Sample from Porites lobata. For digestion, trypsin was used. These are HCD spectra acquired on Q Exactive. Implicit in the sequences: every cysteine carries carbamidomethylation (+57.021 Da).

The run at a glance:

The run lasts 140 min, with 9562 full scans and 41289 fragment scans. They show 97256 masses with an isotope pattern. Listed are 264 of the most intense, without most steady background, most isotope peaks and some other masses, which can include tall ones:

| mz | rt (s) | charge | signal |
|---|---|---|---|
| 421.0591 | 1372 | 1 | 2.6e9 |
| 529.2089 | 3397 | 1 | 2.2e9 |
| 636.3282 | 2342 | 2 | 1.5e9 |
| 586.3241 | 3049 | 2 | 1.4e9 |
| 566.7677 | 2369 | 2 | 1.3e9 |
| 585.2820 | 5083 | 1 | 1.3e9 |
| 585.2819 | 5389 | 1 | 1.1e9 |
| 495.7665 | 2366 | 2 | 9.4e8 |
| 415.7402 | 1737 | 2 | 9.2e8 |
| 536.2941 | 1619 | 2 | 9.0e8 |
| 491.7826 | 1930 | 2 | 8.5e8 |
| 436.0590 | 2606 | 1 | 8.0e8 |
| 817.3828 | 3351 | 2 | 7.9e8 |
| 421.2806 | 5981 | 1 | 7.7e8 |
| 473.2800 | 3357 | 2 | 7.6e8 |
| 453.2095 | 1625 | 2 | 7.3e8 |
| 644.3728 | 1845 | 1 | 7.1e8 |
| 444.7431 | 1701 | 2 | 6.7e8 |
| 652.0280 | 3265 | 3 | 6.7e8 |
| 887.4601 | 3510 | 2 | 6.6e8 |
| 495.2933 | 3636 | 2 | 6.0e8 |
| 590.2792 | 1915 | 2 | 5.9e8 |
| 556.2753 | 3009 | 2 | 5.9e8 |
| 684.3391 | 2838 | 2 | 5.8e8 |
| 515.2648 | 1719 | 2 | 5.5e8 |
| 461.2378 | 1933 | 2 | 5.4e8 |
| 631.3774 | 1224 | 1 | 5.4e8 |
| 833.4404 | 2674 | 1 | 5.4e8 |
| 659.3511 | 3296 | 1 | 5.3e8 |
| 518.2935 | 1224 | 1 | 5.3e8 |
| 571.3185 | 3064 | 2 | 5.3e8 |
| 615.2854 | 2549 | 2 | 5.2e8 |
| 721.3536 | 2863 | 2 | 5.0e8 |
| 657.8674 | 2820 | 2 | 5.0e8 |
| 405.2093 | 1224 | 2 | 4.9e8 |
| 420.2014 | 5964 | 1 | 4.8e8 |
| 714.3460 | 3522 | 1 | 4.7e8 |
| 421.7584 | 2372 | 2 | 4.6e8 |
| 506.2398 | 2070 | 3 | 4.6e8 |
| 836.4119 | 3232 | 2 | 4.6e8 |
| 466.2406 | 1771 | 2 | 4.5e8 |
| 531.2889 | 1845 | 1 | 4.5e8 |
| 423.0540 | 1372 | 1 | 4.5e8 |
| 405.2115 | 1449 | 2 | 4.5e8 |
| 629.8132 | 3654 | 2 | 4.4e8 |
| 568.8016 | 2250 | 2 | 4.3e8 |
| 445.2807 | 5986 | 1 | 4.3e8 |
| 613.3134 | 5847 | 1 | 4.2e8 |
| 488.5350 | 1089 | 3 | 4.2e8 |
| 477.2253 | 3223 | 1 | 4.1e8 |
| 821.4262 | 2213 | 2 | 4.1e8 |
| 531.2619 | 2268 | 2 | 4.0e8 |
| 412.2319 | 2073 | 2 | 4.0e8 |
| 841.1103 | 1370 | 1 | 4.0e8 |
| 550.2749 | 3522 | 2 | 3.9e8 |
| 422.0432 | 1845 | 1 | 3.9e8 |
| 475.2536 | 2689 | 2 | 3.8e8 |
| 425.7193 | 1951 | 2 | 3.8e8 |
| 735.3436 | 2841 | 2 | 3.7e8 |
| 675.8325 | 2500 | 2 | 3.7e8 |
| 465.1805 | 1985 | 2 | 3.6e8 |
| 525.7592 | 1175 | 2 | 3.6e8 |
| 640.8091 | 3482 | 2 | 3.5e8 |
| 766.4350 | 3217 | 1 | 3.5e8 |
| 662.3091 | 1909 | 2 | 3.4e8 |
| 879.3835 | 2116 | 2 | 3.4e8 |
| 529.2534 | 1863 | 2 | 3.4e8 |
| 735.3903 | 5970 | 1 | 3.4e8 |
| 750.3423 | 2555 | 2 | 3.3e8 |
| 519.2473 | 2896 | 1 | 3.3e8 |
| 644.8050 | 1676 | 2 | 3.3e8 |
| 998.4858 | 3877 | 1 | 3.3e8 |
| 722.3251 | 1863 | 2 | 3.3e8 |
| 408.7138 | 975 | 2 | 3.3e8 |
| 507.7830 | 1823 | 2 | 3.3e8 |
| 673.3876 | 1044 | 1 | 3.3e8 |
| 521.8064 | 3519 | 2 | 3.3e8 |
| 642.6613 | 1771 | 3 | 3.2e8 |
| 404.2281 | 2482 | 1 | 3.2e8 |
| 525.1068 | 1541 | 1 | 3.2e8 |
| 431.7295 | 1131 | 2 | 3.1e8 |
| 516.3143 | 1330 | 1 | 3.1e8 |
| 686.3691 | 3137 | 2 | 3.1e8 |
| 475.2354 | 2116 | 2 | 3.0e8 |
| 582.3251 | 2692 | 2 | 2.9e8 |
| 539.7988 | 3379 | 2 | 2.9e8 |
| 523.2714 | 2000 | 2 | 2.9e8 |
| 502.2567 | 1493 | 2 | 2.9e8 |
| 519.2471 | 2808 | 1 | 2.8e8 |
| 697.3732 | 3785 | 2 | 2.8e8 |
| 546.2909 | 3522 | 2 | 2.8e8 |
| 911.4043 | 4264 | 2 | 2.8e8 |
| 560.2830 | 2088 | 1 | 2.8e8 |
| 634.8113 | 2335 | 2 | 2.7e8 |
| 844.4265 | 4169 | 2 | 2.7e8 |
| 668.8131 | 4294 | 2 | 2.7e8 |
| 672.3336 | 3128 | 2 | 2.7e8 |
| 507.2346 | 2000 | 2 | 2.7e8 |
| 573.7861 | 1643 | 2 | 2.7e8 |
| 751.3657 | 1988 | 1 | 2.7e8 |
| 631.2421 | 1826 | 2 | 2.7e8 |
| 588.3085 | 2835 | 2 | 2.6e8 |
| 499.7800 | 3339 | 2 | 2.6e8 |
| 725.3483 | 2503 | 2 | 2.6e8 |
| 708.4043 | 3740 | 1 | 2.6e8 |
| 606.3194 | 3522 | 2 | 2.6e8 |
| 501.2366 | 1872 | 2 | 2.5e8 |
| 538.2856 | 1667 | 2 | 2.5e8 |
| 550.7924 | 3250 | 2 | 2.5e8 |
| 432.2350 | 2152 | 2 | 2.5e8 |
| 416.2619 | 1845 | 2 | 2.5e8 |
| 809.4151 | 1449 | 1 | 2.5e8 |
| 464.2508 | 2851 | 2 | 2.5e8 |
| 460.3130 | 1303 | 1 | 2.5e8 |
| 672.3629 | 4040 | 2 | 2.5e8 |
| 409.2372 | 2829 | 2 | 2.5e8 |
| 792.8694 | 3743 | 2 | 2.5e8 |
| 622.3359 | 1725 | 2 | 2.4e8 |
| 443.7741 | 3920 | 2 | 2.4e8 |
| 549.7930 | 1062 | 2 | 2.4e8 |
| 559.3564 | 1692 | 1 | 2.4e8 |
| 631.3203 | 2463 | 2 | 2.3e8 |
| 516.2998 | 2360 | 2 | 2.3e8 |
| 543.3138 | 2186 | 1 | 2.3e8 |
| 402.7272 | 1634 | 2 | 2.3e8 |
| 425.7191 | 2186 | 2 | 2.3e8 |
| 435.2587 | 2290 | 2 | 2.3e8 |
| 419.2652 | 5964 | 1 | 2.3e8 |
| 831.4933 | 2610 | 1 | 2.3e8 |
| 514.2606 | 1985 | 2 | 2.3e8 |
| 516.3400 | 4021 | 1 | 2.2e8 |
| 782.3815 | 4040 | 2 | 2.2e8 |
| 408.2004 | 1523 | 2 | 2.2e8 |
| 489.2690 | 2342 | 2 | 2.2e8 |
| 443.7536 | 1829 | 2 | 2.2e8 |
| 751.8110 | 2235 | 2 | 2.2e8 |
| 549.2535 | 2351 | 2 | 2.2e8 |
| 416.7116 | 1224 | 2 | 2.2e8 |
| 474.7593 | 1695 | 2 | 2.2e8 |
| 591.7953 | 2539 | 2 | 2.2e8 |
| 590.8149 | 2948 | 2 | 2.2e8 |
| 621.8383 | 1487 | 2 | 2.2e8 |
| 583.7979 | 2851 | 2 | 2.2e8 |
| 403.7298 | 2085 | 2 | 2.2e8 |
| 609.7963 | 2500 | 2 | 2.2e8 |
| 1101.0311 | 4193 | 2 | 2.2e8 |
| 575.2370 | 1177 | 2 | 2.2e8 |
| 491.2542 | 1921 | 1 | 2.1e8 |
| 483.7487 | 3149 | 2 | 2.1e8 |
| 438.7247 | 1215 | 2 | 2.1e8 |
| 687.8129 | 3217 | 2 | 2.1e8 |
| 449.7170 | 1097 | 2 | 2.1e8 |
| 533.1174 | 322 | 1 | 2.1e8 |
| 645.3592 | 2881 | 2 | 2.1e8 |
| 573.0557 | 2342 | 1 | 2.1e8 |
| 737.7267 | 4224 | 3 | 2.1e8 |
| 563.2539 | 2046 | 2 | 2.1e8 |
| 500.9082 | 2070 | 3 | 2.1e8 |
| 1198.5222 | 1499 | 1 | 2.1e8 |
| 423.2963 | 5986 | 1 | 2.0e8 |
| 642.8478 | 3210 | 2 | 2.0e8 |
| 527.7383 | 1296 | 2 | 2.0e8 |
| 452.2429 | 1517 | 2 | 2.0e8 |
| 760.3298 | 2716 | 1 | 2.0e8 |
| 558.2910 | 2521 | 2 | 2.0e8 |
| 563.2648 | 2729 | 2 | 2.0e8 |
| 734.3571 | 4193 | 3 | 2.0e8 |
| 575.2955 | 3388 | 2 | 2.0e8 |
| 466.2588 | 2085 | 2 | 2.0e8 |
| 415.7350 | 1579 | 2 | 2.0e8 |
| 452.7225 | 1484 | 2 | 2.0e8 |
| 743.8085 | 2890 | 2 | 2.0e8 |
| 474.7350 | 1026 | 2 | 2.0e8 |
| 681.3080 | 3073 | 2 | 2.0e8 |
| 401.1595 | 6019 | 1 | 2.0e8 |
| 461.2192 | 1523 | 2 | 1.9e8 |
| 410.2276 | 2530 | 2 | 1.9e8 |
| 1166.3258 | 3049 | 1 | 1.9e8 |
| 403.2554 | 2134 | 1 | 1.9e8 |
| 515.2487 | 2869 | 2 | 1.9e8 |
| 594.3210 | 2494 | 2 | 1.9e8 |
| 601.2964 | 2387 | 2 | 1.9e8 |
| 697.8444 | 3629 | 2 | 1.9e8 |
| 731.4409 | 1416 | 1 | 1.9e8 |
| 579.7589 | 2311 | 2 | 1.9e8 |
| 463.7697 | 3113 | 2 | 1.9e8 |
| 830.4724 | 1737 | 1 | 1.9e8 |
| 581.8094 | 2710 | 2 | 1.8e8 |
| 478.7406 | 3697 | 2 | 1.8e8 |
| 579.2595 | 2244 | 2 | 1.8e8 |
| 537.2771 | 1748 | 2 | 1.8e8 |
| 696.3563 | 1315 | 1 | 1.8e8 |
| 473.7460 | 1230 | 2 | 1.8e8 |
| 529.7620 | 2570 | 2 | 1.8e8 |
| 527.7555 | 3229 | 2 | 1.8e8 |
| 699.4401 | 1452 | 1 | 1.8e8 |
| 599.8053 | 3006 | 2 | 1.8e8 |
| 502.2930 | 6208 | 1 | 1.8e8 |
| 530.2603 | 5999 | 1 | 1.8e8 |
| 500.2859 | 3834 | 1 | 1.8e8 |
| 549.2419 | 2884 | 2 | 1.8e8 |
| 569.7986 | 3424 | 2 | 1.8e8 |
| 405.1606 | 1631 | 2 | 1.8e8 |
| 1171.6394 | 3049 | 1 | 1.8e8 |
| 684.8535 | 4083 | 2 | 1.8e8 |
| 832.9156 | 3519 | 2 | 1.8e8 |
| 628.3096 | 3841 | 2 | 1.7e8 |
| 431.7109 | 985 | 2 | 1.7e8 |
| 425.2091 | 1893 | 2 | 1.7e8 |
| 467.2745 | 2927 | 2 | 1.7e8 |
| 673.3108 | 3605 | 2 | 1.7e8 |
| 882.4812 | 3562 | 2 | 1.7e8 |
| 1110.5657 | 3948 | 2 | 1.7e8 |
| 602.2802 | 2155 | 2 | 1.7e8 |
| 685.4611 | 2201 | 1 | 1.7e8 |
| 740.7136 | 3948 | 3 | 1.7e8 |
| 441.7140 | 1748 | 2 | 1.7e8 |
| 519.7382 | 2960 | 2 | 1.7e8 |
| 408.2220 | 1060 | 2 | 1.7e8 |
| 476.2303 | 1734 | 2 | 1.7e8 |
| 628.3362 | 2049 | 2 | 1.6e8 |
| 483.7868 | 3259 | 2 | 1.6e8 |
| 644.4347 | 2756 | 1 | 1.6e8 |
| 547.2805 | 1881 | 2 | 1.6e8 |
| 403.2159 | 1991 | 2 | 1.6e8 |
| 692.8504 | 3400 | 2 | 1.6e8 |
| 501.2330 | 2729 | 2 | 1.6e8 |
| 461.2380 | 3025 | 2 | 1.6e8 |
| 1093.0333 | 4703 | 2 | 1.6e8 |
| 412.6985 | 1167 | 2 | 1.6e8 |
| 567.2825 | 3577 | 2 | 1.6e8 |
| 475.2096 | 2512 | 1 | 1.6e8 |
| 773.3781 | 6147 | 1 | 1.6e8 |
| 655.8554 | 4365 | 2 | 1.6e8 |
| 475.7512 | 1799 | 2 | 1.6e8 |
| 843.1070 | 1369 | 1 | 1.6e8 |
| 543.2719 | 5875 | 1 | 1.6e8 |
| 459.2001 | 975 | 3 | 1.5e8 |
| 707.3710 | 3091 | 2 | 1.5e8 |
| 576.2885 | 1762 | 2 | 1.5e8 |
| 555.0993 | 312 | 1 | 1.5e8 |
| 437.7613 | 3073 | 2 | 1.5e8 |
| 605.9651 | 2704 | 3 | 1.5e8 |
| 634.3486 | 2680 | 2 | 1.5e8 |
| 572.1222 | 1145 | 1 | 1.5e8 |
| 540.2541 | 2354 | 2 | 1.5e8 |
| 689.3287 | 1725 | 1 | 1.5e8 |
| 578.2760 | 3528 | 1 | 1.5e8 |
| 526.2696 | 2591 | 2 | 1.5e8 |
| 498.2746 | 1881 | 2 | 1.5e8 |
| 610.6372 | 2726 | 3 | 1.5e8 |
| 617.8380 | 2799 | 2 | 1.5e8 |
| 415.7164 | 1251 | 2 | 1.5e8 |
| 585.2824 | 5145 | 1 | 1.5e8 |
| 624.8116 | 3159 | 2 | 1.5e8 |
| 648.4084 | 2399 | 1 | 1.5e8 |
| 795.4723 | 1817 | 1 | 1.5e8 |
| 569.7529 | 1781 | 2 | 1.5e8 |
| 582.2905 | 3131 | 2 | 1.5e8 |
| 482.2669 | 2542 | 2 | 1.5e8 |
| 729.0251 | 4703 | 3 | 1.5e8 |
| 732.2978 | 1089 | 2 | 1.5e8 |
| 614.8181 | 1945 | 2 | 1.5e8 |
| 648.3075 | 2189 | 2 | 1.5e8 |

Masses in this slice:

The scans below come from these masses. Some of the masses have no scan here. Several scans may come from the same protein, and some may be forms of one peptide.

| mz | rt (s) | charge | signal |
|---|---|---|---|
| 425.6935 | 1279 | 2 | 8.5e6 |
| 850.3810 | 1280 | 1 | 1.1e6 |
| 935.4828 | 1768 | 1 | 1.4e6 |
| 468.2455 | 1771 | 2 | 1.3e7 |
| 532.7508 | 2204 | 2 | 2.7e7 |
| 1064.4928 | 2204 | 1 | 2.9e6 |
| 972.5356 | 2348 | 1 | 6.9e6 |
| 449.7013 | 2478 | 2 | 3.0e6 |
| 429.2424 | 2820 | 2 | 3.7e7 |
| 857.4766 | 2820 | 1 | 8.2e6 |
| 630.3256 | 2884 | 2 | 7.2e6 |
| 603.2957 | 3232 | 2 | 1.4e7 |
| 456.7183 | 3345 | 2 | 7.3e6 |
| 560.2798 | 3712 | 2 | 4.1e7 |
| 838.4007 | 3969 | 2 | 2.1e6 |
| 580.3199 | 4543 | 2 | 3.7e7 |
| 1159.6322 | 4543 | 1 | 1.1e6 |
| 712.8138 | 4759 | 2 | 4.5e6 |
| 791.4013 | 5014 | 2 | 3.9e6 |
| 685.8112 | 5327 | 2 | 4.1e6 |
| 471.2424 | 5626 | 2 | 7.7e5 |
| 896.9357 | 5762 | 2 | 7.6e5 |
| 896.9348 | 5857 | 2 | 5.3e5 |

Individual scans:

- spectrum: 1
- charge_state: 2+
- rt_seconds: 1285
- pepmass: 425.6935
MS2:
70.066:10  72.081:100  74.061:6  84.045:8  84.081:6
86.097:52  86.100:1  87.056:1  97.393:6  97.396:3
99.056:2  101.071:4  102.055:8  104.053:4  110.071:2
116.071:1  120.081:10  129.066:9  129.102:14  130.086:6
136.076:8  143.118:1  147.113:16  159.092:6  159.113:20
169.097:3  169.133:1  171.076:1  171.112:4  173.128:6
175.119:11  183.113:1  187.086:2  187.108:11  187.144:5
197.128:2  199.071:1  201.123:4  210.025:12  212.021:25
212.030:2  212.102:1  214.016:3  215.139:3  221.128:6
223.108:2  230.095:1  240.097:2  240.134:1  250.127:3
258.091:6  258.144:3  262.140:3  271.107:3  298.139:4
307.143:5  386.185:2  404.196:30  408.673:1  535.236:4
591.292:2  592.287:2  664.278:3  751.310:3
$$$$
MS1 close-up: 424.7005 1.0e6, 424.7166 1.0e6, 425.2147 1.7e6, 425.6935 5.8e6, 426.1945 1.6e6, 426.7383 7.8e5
Top hit: VSEMPCK [almost certain]
Peaks accounted for:
147.113,y1
307.143,y2
404.196,y3
535.236,y4
664.278,y5
751.310,y6
187.108,b2
129.102,y1-H2O
130.086,y1-NH3
386.185,y3-H2O
169.097,b2-H2O
298.139,b3-H2O
159.113,a2
230.095,internal-PC-CO
258.091,internal-PC
70.066,immonium P
72.081,immonium V
84.045,immonium E-H2O
84.081,immonium K-NH3
102.055,immonium E
104.053,immonium M

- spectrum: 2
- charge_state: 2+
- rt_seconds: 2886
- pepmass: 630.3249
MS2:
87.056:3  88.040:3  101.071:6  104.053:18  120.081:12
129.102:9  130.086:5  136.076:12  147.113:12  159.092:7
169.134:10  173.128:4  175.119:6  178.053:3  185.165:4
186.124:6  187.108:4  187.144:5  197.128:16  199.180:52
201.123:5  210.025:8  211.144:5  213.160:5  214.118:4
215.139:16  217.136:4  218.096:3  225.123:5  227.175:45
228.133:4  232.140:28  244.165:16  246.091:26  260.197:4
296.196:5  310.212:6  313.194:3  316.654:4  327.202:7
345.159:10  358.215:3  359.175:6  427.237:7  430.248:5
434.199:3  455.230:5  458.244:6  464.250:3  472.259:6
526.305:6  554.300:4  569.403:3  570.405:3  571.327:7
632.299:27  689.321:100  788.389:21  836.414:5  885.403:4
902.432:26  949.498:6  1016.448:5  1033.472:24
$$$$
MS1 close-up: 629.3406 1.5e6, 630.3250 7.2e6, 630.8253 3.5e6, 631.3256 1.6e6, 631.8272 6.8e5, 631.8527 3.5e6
Top hit: LLMNVGPTSDGR [almost certain]
Peaks accounted for:
175.119,y1
232.140,y2
434.199,y4
632.299,y6
316.654,y6++
689.321,y7
788.389,y8
902.432,y9
1033.472,y10
227.175,b2
358.215,b3
472.259,b4
571.327,b5
885.403,y9-NH3
1016.448,y10-NH3
455.230,b4-NH3
554.300,b5-NH3
199.180,a2
186.124,internal-NV-CO
214.118,internal-NV
218.096,internal-MN-CO
246.091,internal-MN
345.159,internal-MNV
359.175,internal-LMN
458.244,internal-LMNV
87.056,immonium N
88.040,immonium D
104.053,immonium M

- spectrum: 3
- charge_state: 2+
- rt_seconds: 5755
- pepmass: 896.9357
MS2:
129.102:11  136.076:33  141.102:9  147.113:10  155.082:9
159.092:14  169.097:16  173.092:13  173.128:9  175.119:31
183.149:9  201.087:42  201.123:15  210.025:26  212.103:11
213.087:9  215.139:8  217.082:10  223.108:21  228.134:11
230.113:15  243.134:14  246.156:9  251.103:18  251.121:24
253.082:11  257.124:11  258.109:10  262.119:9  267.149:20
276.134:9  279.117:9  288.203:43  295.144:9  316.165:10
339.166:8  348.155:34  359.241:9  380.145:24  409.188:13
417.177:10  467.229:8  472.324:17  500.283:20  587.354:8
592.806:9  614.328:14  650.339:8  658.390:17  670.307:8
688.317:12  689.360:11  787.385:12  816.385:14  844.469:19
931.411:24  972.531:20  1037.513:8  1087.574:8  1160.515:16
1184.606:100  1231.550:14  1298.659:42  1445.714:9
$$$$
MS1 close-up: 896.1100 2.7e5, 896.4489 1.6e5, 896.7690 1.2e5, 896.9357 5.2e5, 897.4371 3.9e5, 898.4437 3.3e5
Top hit: AEFFNPDQWADLLAR [almost certain]
Peaks accounted for:
175.119,y1
246.156,y2
359.241,y3
472.324,y4
587.354,y5
658.390,y6
844.469,y7
972.531,y8
1184.606,y10
592.806,y10++
1298.659,y11
1445.714,y12
201.087,b2
348.155,b3
173.092,a2
212.103,internal-NP
213.087,internal-PD
262.119,internal-FN
267.149,internal-FF-CO
295.144,internal-FF
409.188,internal-FFN
159.092,immonium W

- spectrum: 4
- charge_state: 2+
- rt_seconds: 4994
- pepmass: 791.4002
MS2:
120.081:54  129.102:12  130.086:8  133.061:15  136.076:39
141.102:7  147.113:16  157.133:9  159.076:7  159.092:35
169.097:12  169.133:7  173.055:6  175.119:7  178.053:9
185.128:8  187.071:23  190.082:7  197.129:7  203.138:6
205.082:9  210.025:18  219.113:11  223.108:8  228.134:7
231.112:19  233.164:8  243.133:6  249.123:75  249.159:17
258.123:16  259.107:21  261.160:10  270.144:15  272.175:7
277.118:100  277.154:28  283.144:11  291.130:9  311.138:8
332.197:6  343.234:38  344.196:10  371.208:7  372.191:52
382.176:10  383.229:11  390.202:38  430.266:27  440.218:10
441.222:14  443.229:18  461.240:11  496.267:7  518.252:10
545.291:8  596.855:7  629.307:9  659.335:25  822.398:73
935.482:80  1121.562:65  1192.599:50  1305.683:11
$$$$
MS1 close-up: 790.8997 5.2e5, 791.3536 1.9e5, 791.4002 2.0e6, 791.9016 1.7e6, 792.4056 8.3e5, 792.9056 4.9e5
Top hit: EFLAWLYNDSPVK [almost certain]
Peaks accounted for:
147.113,y1
343.234,y3
430.266,y4
545.291,y5
659.335,y6
822.398,y7
935.482,y8
1121.562,y9
1192.599,y10
1305.683,y11
277.118,b2
390.202,b3
461.240,b4
129.102,y1-H2O
130.086,y1-NH3
259.107,b2-H2O
372.191,b3-H2O
443.229,b4-H2O
629.307,b5-H2O
249.123,a2
157.133,internal-LA-CO
169.133,internal-PV-CO
185.128,internal-LA
197.129,internal-PV
233.164,internal-FL-CO
249.159,internal-LY-CO
258.123,internal-AW
261.160,internal-FL
277.154,internal-LY
332.197,internal-FLA
371.208,internal-LAW
120.081,immonium F
136.076,immonium Y
159.092,immonium W

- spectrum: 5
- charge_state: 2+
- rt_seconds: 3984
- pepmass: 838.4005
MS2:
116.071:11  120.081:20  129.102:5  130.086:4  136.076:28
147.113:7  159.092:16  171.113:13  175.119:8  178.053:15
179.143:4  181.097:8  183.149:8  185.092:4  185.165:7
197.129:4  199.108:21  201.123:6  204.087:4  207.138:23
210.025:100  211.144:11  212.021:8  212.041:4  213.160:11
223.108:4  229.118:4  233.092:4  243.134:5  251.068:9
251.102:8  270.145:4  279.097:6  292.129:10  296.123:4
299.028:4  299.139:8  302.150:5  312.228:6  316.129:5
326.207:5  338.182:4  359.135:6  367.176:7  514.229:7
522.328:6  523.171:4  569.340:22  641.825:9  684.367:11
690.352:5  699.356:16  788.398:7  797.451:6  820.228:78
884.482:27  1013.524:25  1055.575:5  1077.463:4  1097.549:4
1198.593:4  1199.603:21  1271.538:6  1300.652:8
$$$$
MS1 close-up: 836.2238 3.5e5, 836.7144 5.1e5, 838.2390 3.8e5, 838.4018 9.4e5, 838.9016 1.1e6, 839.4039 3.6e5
Top hit: YDPTWESLDSRPIP [almost certain]
Peaks accounted for:
116.071,y1
326.207,y3
569.340,y5
684.367,y6
797.451,y7
884.482,y8
1013.524,y9
1199.603,y10
1300.652,y11
699.356,y12++
279.097,b2
211.144,y2-H2O
641.825,y11-H2O++
690.352,y12-H2O++
251.102,a2
514.229,internal-PTWE
136.076,immonium Y
159.092,immonium W

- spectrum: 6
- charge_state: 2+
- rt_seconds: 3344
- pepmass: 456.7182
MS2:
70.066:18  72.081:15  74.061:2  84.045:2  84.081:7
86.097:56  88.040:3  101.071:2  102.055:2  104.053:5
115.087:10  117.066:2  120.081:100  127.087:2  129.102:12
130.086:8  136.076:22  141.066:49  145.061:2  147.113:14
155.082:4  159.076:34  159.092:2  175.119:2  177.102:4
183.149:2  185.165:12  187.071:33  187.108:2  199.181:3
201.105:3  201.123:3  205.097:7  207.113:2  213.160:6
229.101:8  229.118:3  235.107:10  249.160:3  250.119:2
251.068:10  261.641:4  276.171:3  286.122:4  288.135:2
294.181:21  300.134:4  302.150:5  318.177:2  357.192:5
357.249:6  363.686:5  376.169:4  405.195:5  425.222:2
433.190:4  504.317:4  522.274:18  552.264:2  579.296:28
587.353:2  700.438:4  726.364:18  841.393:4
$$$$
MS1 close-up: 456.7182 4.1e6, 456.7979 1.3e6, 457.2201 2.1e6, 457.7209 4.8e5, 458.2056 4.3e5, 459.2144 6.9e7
Top hit: ADFGPMFK [almost certain]
Peaks accounted for:
147.113,y1
294.181,y2
425.222,y3
522.274,y4
261.641,y4++
579.296,y5
726.364,y6
363.686,y6++
841.393,y7
187.071,b2
129.102,y1-H2O
130.086,y1-NH3
276.171,y2-H2O
159.076,a2
127.087,internal-GP-CO
155.082,internal-GP
177.102,internal-FG-CO
201.105,internal-PM-CO
205.097,internal-FG
229.101,internal-PM
286.122,internal-GPM
302.150,internal-FGP
376.169,internal-PMF
433.190,internal-FGPM
70.066,immonium P
84.081,immonium K-NH3
88.040,immonium D
104.053,immonium M
120.081,immonium F

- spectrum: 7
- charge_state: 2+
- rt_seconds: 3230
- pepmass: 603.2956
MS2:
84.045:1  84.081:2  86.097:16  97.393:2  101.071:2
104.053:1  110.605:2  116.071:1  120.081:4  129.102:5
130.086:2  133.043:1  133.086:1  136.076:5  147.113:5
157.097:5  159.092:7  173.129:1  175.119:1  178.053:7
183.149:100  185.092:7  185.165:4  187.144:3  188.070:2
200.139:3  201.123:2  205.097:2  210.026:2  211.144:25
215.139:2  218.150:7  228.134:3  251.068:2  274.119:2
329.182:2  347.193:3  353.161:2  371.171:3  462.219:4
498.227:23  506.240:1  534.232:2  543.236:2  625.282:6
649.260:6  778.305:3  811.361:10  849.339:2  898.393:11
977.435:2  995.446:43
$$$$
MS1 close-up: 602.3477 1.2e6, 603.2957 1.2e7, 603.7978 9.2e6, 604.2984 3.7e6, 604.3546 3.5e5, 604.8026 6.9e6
Top hit: PIPSWYDEAK [highly likely]
Peaks accounted for:
147.113,y1
218.150,y2
347.193,y3
462.219,y4
625.282,y5
811.361,y6
898.393,y7
995.446,y8
498.227,y8++
211.144,b2
129.102,y1-H2O
130.086,y1-NH3
200.139,y2-H2O
201.123,y2-NH3
329.182,y3-H2O
977.435,y8-H2O
183.149,a2
157.097,internal-PS-CO
185.092,internal-PS
274.119,internal-SW
353.161,internal-PSW-H2O
371.171,internal-PSW
534.232,internal-PSWY
649.260,internal-PSWYD
778.305,internal-PSWYDE
84.045,immonium E-H2O
84.081,immonium K-NH3
86.097,immonium L/I
136.076,immonium Y
159.092,immonium W

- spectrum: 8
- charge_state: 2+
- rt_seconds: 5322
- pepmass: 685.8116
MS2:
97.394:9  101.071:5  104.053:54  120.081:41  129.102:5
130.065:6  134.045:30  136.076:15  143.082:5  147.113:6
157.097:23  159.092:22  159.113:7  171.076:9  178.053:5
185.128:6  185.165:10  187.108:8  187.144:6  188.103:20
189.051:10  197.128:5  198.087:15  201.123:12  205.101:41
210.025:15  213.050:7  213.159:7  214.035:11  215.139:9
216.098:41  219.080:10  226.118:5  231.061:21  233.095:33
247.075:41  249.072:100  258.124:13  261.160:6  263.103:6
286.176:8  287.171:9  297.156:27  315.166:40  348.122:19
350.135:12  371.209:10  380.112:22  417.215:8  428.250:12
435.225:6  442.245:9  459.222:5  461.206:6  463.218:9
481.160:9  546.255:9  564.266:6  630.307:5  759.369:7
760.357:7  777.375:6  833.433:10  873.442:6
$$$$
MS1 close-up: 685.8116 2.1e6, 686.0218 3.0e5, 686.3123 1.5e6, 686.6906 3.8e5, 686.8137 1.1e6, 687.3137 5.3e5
Top hit: NTVLSDFLTMDD [almost certain]
Peaks accounted for:
134.045,y1
249.072,y2
380.112,y3
481.160,y4
216.098,b2
315.166,b3
428.250,b4
630.307,b6
777.375,b7
231.061,y2-H2O
198.087,b2-H2O
297.156,b3-H2O
759.369,b7-H2O
760.357,b7-NH3
873.442,b8-NH3
188.103,a2
287.171,a3
185.165,internal-VL-CO
187.144,internal-LT-CO
197.128,internal-LT-H2O
201.123,internal-TV
205.101,internal-TM-CO
213.159,internal-VL
215.139,internal-LT
219.080,internal-MD-CO
233.095,internal-TM
247.075,internal-MD
261.160,internal-FL
263.103,internal-DF
348.122,internal-TMD
350.135,internal-SDF
461.206,internal-LTMD
463.218,internal-LSDF
104.053,immonium M
120.081,immonium F

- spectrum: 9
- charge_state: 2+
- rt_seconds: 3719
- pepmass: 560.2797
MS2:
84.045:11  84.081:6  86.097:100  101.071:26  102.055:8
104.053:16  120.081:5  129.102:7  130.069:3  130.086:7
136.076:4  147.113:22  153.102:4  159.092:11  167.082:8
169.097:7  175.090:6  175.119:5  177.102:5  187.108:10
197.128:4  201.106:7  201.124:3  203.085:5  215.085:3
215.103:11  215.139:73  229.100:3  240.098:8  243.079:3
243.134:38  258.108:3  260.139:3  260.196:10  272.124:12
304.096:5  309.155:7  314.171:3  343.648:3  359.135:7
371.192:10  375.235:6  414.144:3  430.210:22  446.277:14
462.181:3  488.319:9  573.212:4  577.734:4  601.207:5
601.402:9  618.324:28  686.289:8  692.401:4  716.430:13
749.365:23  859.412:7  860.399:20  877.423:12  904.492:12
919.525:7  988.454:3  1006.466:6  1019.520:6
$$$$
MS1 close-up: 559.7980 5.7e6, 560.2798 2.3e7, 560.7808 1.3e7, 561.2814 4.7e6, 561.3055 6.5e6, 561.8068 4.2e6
Top hit: LEQMGDWLK [almost certain]
Peaks accounted for:
147.113,y1
260.196,y2
446.277,y3
618.324,y5
749.365,y6
877.423,y7
1006.466,y8
243.134,b2
371.192,b3
129.102,y1-H2O
130.086,y1-NH3
859.412,y7-H2O
860.399,y7-NH3
430.210,y7-H2O++
988.454,y8-H2O
215.139,a2
240.098,internal-EQ-H2O
258.108,internal-EQ
304.096,internal-MGD
359.135,internal-GDW
84.045,immonium E-H2O
84.081,immonium K-NH3
86.097,immonium L/I
101.071,immonium Q
102.055,immonium E
104.053,immonium M
159.092,immonium W
Probably co-isolated: VDGMDILTVR/2 at m/z 559.80, with y1 175.119, b2 215.103, b3 272.124, y3 375.235, y4 488.319, y5 601.402, y6 716.430, y8 904.492, y9 1019.520

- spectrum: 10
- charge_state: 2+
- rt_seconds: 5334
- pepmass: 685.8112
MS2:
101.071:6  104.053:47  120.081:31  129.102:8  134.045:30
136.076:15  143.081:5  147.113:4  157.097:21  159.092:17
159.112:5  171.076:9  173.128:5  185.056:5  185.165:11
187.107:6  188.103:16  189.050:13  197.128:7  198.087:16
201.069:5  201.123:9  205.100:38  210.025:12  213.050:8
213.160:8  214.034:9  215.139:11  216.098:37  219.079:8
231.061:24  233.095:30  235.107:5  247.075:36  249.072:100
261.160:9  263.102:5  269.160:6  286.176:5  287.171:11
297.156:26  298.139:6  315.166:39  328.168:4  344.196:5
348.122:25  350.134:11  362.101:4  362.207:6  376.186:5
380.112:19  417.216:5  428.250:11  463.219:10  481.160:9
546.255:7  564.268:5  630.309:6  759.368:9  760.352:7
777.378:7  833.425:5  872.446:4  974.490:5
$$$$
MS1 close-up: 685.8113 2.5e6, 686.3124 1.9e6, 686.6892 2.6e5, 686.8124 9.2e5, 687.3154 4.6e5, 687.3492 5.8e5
The same precursor as scan 8 and at about the same time. Recurring here: scan 8's b3, b4, b6, b7, y1, y2, y3 and y4.
Top hit: NTVLSDFLTMDD [almost certain]
Peaks accounted for:
134.045,y1
249.072,y2
380.112,y3
481.160,y4
216.098,b2
315.166,b3
428.250,b4
630.309,b6
777.378,b7
231.061,y2-H2O
362.101,y3-H2O
198.087,b2-H2O
297.156,b3-H2O
298.139,b3-NH3
759.368,b7-H2O
760.352,b7-NH3
872.446,b8-H2O
974.490,b9-NH3
188.103,a2
287.171,a3
173.128,internal-TV-CO
185.165,internal-VL-CO
197.128,internal-LT-H2O
201.123,internal-TV
205.100,internal-TM-CO
213.160,internal-VL
215.139,internal-LT
219.079,internal-MD-CO
233.095,internal-TM
235.107,internal-DF-CO
247.075,internal-MD
261.160,internal-FL
263.102,internal-DF
344.196,internal-FLT-H2O
348.122,internal-TMD
350.134,internal-SDF
362.207,internal-FLT
376.186,internal-DFL
463.219,internal-LSDF
104.053,immonium M
120.081,immonium F

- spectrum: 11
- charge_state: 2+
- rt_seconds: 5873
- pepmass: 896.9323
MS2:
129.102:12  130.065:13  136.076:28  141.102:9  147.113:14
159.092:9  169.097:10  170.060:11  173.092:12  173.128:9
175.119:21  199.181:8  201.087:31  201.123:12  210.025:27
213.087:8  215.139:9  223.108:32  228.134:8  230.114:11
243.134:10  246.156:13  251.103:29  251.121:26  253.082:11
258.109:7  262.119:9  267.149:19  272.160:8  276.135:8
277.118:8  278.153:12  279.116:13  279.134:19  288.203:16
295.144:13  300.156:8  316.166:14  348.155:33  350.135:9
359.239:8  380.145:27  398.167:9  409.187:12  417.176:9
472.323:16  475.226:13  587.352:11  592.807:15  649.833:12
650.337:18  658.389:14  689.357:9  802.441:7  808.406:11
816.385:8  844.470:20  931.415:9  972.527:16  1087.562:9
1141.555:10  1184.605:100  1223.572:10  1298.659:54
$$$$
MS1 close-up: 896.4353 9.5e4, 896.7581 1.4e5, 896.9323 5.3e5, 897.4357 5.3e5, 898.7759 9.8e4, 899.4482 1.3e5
Same precursor as scan 3, but 2 min later. The peaks in common include scan 3's y4, y5, y6, y7, y8, y10, y10++ and y11.
Top hit: AEFFNPDQWADLLAR [highly likely]
Peaks accounted for:
175.119,y1
246.156,y2
359.239,y3
472.323,y4
587.352,y5
658.389,y6
844.470,y7
972.527,y8
1087.562,y9
1184.605,y10
592.807,y10++
1298.659,y11
649.833,y11++
201.087,b2
348.155,b3
173.092,a2
300.156,internal-ADL
409.187,internal-FFN
159.092,immonium W
650.337,y11++ iso1

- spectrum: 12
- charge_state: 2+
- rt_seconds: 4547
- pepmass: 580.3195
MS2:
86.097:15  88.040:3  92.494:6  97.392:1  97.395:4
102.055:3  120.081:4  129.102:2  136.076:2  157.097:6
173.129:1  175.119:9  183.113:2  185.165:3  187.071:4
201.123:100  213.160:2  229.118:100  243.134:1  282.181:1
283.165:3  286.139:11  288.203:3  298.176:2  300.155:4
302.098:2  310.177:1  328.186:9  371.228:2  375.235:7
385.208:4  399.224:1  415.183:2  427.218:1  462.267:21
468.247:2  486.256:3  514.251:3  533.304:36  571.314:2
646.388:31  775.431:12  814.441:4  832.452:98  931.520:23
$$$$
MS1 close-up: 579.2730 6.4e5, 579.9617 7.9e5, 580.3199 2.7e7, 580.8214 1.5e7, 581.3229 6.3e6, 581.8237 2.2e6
Top hit: DLVGELASSIR [almost certain]
Peaks accounted for:
175.119,y1
288.203,y2
375.235,y3
462.267,y4
533.304,y5
646.388,y6
775.431,y7
832.452,y8
931.520,y9
229.118,b2
328.186,b3
385.208,b4
514.251,b5
814.441,y8-H2O
310.177,b3-H2O
88.040,a1
201.123,a2
486.256,a5
571.314,p-H2O++
129.102,internal-VG-CO
157.097,internal-VG
185.165,internal-LV-CO
187.071,internal-GE
213.160,internal-LV
243.134,internal-EL
286.139,internal-VGE
300.155,internal-GEL
399.224,internal-LVGE
86.097,immonium L/I
102.055,immonium E

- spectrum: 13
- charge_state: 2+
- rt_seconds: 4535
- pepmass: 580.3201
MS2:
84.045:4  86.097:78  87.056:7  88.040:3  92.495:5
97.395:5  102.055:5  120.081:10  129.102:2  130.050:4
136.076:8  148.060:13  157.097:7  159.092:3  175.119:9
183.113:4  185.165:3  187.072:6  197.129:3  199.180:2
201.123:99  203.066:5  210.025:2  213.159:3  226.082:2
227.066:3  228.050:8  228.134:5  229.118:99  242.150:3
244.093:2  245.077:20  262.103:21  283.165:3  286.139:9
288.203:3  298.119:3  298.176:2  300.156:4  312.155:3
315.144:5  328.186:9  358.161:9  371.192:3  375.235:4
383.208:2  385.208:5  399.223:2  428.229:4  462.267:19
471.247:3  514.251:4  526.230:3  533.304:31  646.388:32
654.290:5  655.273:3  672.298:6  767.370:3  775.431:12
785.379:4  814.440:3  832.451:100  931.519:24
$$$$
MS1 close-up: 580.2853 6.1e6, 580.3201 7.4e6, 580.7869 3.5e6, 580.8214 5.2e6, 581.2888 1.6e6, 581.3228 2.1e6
The same precursor as scan 12 and at about the same time. Shared peaks include scan 12's y2, y3, y4, y5, y6, y7, y8 and y9.
Top hit: DLVGELASSIR [almost certain]
Peaks accounted for:
175.119,y1
288.203,y2
375.235,y3
462.267,y4
533.304,y5
646.388,y6
775.431,y7
832.451,y8
931.519,y9
229.118,b2
328.186,b3
385.208,b4
514.251,b5
814.440,y8-H2O
88.040,a1
201.123,a2
129.102,internal-VG-CO
157.097,internal-VG
185.165,internal-LV-CO
187.072,internal-GE
213.159,internal-LV
286.139,internal-VGE
300.156,internal-GEL
371.192,internal-GELA
399.223,internal-LVGE
84.045,immonium E-H2O
86.097,immonium L/I
102.055,immonium E

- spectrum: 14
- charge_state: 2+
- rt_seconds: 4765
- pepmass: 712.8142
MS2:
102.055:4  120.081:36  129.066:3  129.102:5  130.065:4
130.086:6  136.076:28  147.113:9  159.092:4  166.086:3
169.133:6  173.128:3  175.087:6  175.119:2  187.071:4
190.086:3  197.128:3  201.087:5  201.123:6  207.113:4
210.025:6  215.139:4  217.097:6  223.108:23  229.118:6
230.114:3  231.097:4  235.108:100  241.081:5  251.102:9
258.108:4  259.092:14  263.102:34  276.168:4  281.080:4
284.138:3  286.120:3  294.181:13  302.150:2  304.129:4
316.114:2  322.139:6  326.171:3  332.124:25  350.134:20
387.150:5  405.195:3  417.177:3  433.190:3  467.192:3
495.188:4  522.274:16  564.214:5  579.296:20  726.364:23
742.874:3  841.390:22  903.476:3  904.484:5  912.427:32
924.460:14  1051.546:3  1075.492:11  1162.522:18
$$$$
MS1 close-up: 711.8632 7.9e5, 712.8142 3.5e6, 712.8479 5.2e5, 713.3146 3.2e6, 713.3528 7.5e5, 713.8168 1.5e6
Against scan 6, the neutral mass is about 512.19 Da heavier. Shared peaks include scan 6's y1, y2, y4, y5, y6 and y7.
Top hit: DFSYADFGPMFK [almost certain]
Peaks accounted for:
147.113,y1
294.181,y2
522.274,y4
579.296,y5
726.364,y6
841.390,y7
912.427,y8
1075.492,y9
1162.522,y10
263.102,b2
350.134,b3
129.102,y1-H2O
130.086,y1-NH3
276.168,y2-H2O
332.124,b3-H2O
495.188,b4-H2O
235.108,a2
322.139,a3
187.071,internal-AD
223.108,internal-SY-CO
251.102,internal-SY
286.120,internal-GPM
302.150,internal-FGP
417.177,internal-DFGP
433.190,internal-FGPM
120.081,immonium F
136.076,immonium Y

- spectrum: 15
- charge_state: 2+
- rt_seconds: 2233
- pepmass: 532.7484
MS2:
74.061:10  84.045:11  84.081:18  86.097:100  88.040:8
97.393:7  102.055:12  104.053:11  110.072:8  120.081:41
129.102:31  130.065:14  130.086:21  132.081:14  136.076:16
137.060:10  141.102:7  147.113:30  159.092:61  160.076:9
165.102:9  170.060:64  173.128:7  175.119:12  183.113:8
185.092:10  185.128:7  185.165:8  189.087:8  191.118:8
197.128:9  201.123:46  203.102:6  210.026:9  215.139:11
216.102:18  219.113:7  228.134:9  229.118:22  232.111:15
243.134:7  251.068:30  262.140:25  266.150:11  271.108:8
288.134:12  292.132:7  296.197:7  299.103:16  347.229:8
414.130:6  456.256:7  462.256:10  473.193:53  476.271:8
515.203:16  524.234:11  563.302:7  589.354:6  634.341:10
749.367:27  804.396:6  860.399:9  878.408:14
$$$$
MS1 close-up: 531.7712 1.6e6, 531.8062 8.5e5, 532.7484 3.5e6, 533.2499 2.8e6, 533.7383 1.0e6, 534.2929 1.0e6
Top hit: WEDATSIDK [almost certain]
Peaks accounted for:
147.113,y1
262.140,y2
462.256,y4
563.302,y5
634.341,y6
749.367,y7
878.408,y8
129.102,y1-H2O
130.086,y1-NH3
860.399,y8-H2O
288.134,a2
524.234,p-NH3++
74.061,immonium T
84.045,immonium E-H2O
84.081,immonium K-NH3
86.097,immonium L/I
88.040,immonium D
102.055,immonium E
159.092,immonium W

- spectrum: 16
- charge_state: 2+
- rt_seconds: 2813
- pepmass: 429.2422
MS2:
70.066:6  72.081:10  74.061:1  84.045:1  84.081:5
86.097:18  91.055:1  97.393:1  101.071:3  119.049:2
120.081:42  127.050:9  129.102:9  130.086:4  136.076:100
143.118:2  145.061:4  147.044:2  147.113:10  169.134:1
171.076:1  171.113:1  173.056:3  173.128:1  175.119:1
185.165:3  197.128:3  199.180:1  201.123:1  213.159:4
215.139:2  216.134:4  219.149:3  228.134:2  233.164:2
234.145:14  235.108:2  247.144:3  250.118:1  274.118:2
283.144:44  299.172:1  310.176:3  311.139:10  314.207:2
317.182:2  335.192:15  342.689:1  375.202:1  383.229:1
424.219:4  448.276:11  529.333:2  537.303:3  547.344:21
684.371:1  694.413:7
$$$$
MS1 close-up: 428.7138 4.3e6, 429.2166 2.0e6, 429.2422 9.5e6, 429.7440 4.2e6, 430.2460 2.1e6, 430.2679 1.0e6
Top hit: YFVLTSK [almost certain]
Peaks accounted for:
147.113,y1
234.145,y2
335.192,y3
448.276,y4
547.344,y5
694.413,y6
311.139,b2
129.102,y1-H2O
130.086,y1-NH3
216.134,y2-H2O
317.182,y3-H2O
529.333,y5-H2O
283.144,a2
185.165,internal-VL-CO
197.128,internal-LT-H2O
213.159,internal-VL
215.139,internal-LT
219.149,internal-FV-CO
247.144,internal-FV
314.207,internal-VLT
72.081,immonium V
74.061,immonium T
84.081,immonium K-NH3
86.097,immonium L/I
120.081,immonium F
136.076,immonium Y

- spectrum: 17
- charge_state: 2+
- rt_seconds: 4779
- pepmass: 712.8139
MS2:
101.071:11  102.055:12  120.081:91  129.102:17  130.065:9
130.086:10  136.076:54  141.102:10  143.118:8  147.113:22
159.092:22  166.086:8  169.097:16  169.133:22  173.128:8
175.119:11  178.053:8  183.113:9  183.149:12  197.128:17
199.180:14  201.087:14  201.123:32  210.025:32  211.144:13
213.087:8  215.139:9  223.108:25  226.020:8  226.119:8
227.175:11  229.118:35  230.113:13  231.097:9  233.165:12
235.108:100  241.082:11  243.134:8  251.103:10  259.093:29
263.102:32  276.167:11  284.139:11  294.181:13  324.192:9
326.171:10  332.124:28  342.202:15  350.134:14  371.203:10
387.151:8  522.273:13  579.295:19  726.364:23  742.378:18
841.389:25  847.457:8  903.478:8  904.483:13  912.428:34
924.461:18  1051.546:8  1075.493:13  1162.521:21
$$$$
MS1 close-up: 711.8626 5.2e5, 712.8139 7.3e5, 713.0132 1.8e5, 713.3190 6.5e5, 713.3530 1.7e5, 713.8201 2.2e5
Same precursor as scan 14 and at about the same time. Recurring here: scan 14's y2, y4, y5, y6, y7, y8, y9 and y10.
Top hit: DFSYADFGPMFK [almost certain]
Peaks accounted for:
147.113,y1
294.181,y2
522.273,y4
579.295,y5
726.364,y6
841.389,y7
912.428,y8
1075.493,y9
1162.521,y10
263.102,b2
350.134,b3
129.102,y1-H2O
130.086,y1-NH3
332.124,b3-H2O
235.108,a2
223.108,internal-SY-CO
251.103,internal-SY
120.081,immonium F
136.076,immonium Y

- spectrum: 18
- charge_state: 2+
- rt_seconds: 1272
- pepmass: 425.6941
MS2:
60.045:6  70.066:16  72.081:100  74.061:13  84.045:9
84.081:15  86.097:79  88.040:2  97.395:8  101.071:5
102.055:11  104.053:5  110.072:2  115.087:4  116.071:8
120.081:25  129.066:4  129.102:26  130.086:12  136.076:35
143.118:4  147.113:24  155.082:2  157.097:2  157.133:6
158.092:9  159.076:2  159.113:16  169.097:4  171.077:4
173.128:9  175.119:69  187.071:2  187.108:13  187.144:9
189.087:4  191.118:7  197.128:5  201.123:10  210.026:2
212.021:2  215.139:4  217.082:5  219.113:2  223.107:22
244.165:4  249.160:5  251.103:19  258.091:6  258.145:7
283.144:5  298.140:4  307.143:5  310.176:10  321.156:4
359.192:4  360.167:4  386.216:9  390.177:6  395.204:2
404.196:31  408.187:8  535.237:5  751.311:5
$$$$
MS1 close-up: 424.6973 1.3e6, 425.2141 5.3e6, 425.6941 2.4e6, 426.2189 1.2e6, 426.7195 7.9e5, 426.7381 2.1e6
The same precursor as scan 1 and at about the same time. Shared peaks include scan 1's b2, y1, y2, y3, y4 and y6.
Top hit: VSEMPCK [almost certain]
Peaks accounted for:
147.113,y1
307.143,y2
404.196,y3
535.237,y4
751.311,y6
187.108,b2
129.102,y1-H2O
130.086,y1-NH3
169.097,b2-H2O
298.140,b3-H2O
159.113,a2
60.045,immonium S
70.066,immonium P
72.081,immonium V
84.045,immonium E-H2O
84.081,immonium K-NH3
102.055,immonium E
104.053,immonium M

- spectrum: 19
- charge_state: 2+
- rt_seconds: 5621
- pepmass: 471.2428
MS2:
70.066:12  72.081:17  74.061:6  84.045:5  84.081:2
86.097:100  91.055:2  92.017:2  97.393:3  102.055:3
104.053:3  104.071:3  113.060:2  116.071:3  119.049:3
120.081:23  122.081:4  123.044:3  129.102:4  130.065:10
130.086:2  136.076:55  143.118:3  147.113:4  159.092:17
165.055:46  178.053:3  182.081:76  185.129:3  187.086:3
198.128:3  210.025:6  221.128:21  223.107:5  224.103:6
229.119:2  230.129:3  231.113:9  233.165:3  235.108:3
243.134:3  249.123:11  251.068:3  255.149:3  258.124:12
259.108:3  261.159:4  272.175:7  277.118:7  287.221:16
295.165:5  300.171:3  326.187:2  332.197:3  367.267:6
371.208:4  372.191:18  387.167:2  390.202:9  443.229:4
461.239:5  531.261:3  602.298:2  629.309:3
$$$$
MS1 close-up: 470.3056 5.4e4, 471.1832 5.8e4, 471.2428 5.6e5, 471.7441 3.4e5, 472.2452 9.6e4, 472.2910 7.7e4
Against scan 4, this peptide measures about 640.31 Da lighter. Shared peaks include that scan's b2, b3 and b4. Shifted by that mass: scan 4's y7 to 182.081 (y1 here), y8 to 295.165 (y2 here).
Top hit: EFLAWLY [highly likely]
Peaks accounted for:
182.081,y1
295.165,y2
277.118,b2
390.202,b3
461.239,b4
259.108,b2-H2O
372.191,b3-H2O
443.229,b4-H2O
629.309,b5-H2O
102.055,a1
249.123,a2
185.129,internal-LA
230.129,internal-AW-CO
233.165,internal-FL-CO
258.124,internal-AW
261.159,internal-FL
272.175,internal-WL-CO
300.171,internal-WL
332.197,internal-FLA
371.208,internal-LAW
84.045,immonium E-H2O
86.097,immonium L/I
120.081,immonium F
136.076,immonium Y
159.092,immonium W

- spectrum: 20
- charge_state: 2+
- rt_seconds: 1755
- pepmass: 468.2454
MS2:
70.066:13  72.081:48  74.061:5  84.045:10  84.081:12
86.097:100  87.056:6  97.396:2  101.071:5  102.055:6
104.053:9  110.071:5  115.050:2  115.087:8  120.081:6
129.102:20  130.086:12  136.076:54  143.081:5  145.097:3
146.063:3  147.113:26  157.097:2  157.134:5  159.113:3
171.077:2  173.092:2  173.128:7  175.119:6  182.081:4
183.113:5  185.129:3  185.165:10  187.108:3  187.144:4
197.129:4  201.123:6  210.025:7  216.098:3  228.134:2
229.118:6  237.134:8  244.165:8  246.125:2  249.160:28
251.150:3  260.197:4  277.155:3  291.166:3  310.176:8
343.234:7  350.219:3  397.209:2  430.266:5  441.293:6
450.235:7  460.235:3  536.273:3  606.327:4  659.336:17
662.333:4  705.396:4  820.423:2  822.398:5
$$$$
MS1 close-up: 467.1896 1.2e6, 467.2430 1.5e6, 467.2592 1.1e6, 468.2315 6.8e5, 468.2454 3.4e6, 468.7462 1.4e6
Against scan 4, the neutral mass is about 646.31 Da lighter. Recurring here: scan 4's y1, y3, y4, y6 and y7.
Top hit: LYNDSPVK [highly likely]
Peaks accounted for:
147.113,y1
343.234,y3
430.266,y4
659.336,y6
822.398,y7
277.155,b2
129.102,y1-H2O
130.086,y1-NH3
249.160,a2
197.129,internal-PV
70.066,immonium P
72.081,immonium V
84.081,immonium K-NH3
86.097,immonium L/I
87.056,immonium N
136.076,immonium Y

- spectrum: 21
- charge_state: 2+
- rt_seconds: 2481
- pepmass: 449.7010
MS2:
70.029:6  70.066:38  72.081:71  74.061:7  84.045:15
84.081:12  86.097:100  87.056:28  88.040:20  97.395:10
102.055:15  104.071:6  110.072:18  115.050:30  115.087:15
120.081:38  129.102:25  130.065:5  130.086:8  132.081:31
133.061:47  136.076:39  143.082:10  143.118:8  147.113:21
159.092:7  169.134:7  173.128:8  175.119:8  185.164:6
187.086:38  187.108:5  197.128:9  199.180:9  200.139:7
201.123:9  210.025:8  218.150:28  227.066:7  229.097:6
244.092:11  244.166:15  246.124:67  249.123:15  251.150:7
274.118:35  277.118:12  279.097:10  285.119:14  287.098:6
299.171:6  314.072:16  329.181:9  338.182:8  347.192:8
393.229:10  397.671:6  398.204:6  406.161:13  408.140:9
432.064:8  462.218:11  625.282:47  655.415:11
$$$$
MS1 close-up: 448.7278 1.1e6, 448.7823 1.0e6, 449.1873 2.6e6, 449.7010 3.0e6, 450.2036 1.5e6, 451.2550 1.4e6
Against scan 7, the neutral mass is about 307.19 Da lighter. The peaks in common include scan 7's y1, y2, y3, y4 and y5.
Top hit: SWYDEAK [almost certain]
Peaks accounted for:
147.113,y1
218.150,y2
347.192,y3
462.218,y4
625.282,y5
274.118,b2
129.102,y1-H2O
130.086,y1-NH3
200.139,y2-H2O
201.123,y2-NH3
329.181,y3-H2O
397.671,y6-NH3++
246.124,a2
408.140,internal-YDE
84.045,immonium E-H2O
84.081,immonium K-NH3
88.040,immonium D
102.055,immonium E
136.076,immonium Y
159.092,immonium W

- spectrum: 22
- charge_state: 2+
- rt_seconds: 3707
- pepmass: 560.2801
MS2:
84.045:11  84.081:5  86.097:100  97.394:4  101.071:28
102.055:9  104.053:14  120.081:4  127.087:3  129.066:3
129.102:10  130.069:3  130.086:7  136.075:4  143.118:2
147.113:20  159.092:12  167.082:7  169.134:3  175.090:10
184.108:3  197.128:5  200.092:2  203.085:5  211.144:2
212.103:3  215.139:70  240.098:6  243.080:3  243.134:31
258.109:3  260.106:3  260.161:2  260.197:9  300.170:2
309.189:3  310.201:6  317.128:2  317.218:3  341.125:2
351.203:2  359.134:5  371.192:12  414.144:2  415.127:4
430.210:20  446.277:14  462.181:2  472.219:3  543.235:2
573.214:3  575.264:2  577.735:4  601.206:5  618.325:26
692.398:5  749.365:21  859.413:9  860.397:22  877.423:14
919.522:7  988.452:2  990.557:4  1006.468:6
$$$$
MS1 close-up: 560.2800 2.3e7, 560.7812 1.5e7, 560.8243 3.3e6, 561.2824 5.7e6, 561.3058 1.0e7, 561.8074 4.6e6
Same precursor as scan 9 and at about the same time. Recurring here: scan 9's b3, y1, y2, y3, y5, y6, y7 and y8.
Top hit: LEQMGDWLK [almost certain]
Peaks accounted for:
147.113,y1
260.197,y2
446.277,y3
618.325,y5
749.365,y6
877.423,y7
1006.468,y8
243.134,b2
371.192,b3
129.102,y1-H2O
130.086,y1-NH3
859.413,y7-H2O
860.397,y7-NH3
430.210,y7-H2O++
988.452,y8-H2O
215.139,a2
240.098,internal-EQ-H2O
258.109,internal-EQ
260.106,internal-QM
300.170,internal-WL
317.128,internal-QMG
359.134,internal-GDW
472.219,internal-GDWL
84.045,immonium E-H2O
84.081,immonium K-NH3
86.097,immonium L/I
101.071,immonium Q
102.055,immonium E
104.053,immonium M
159.092,immonium W

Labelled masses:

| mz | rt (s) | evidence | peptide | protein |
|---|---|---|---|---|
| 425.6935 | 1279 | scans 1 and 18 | VSEMPCK | alpha-L-fucosidase (A0ABN8NUR1) |
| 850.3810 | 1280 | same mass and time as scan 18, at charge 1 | VSEMPCK | alpha-L-fucosidase (A0ABN8NUR1) |
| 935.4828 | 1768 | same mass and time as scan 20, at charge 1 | LYNDSPVK | alpha-L-fucosidase (A0ABN8NUR1) |
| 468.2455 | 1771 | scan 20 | LYNDSPVK | alpha-L-fucosidase (A0ABN8NUR1) |
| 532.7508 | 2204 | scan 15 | WEDATSIDK | a variant or close relative of alpha-L-fucosidase (A0ABN8NUR1) |
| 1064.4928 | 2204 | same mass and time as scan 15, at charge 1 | WEDATSIDK | a variant or close relative of alpha-L-fucosidase (A0ABN8NUR1) |
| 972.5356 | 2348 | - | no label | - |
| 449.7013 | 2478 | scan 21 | SWYDEAK | alpha-L-fucosidase (A0ABN8NUR1) |
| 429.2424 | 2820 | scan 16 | YFVLTSK | alpha-L-fucosidase (A0ABN8NUR1) |
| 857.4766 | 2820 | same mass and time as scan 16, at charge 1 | YFVLTSK | alpha-L-fucosidase (A0ABN8NUR1) |
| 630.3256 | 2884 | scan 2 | LLMNVGPTSDGR | alpha-L-fucosidase (A0ABN8NUR1) |
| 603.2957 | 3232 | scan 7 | PIPSWYDEAK | alpha-L-fucosidase (A0ABN8NUR1) |
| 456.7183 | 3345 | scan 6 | ADFGPMFK | alpha-L-fucosidase (A0ABN8NUR1) |
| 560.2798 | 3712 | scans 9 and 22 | LEQMGDWLK | alpha-L-fucosidase (A0ABN8NUR1) |
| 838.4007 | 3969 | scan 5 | YDPTWESLDSRPIP | alpha-L-fucosidase (A0ABN8NUR1) |
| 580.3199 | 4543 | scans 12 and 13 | DLVGELASSIR | alpha-L-fucosidase (A0ABN8NUR1) |
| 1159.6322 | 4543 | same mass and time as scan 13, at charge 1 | DLVGELASSIR | alpha-L-fucosidase (A0ABN8NUR1) |
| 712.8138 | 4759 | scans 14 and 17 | DFSYADFGPMFK | alpha-L-fucosidase (A0ABN8NUR1) |
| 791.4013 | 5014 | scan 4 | EFLAWLYNDSPVK | alpha-L-fucosidase (A0ABN8NUR1) |
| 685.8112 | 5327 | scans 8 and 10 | NTVLSDFLTMDD | alpha-L-fucosidase (A0ABN8NUR1) |
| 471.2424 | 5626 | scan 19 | EFLAWLY | alpha-L-fucosidase (A0ABN8NUR1) |
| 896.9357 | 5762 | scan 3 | AEFFNPDQWADLLAR | alpha-L-fucosidase (A0ABN8NUR1) |
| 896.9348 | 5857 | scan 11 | AEFFNPDQWADLLAR | alpha-L-fucosidase (A0ABN8NUR1) |

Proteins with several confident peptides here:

- Scans 1, 2, 3, 4, 5, 6, 7, 8, 9, 10, 11, 12, 13, 14, 15, 16, 17, 18, 19, 20, 21 and 22: 16 peptides of alpha-L-fucosidase (PLOB_00028848, A0ABN8NUR1) or of its close relatives.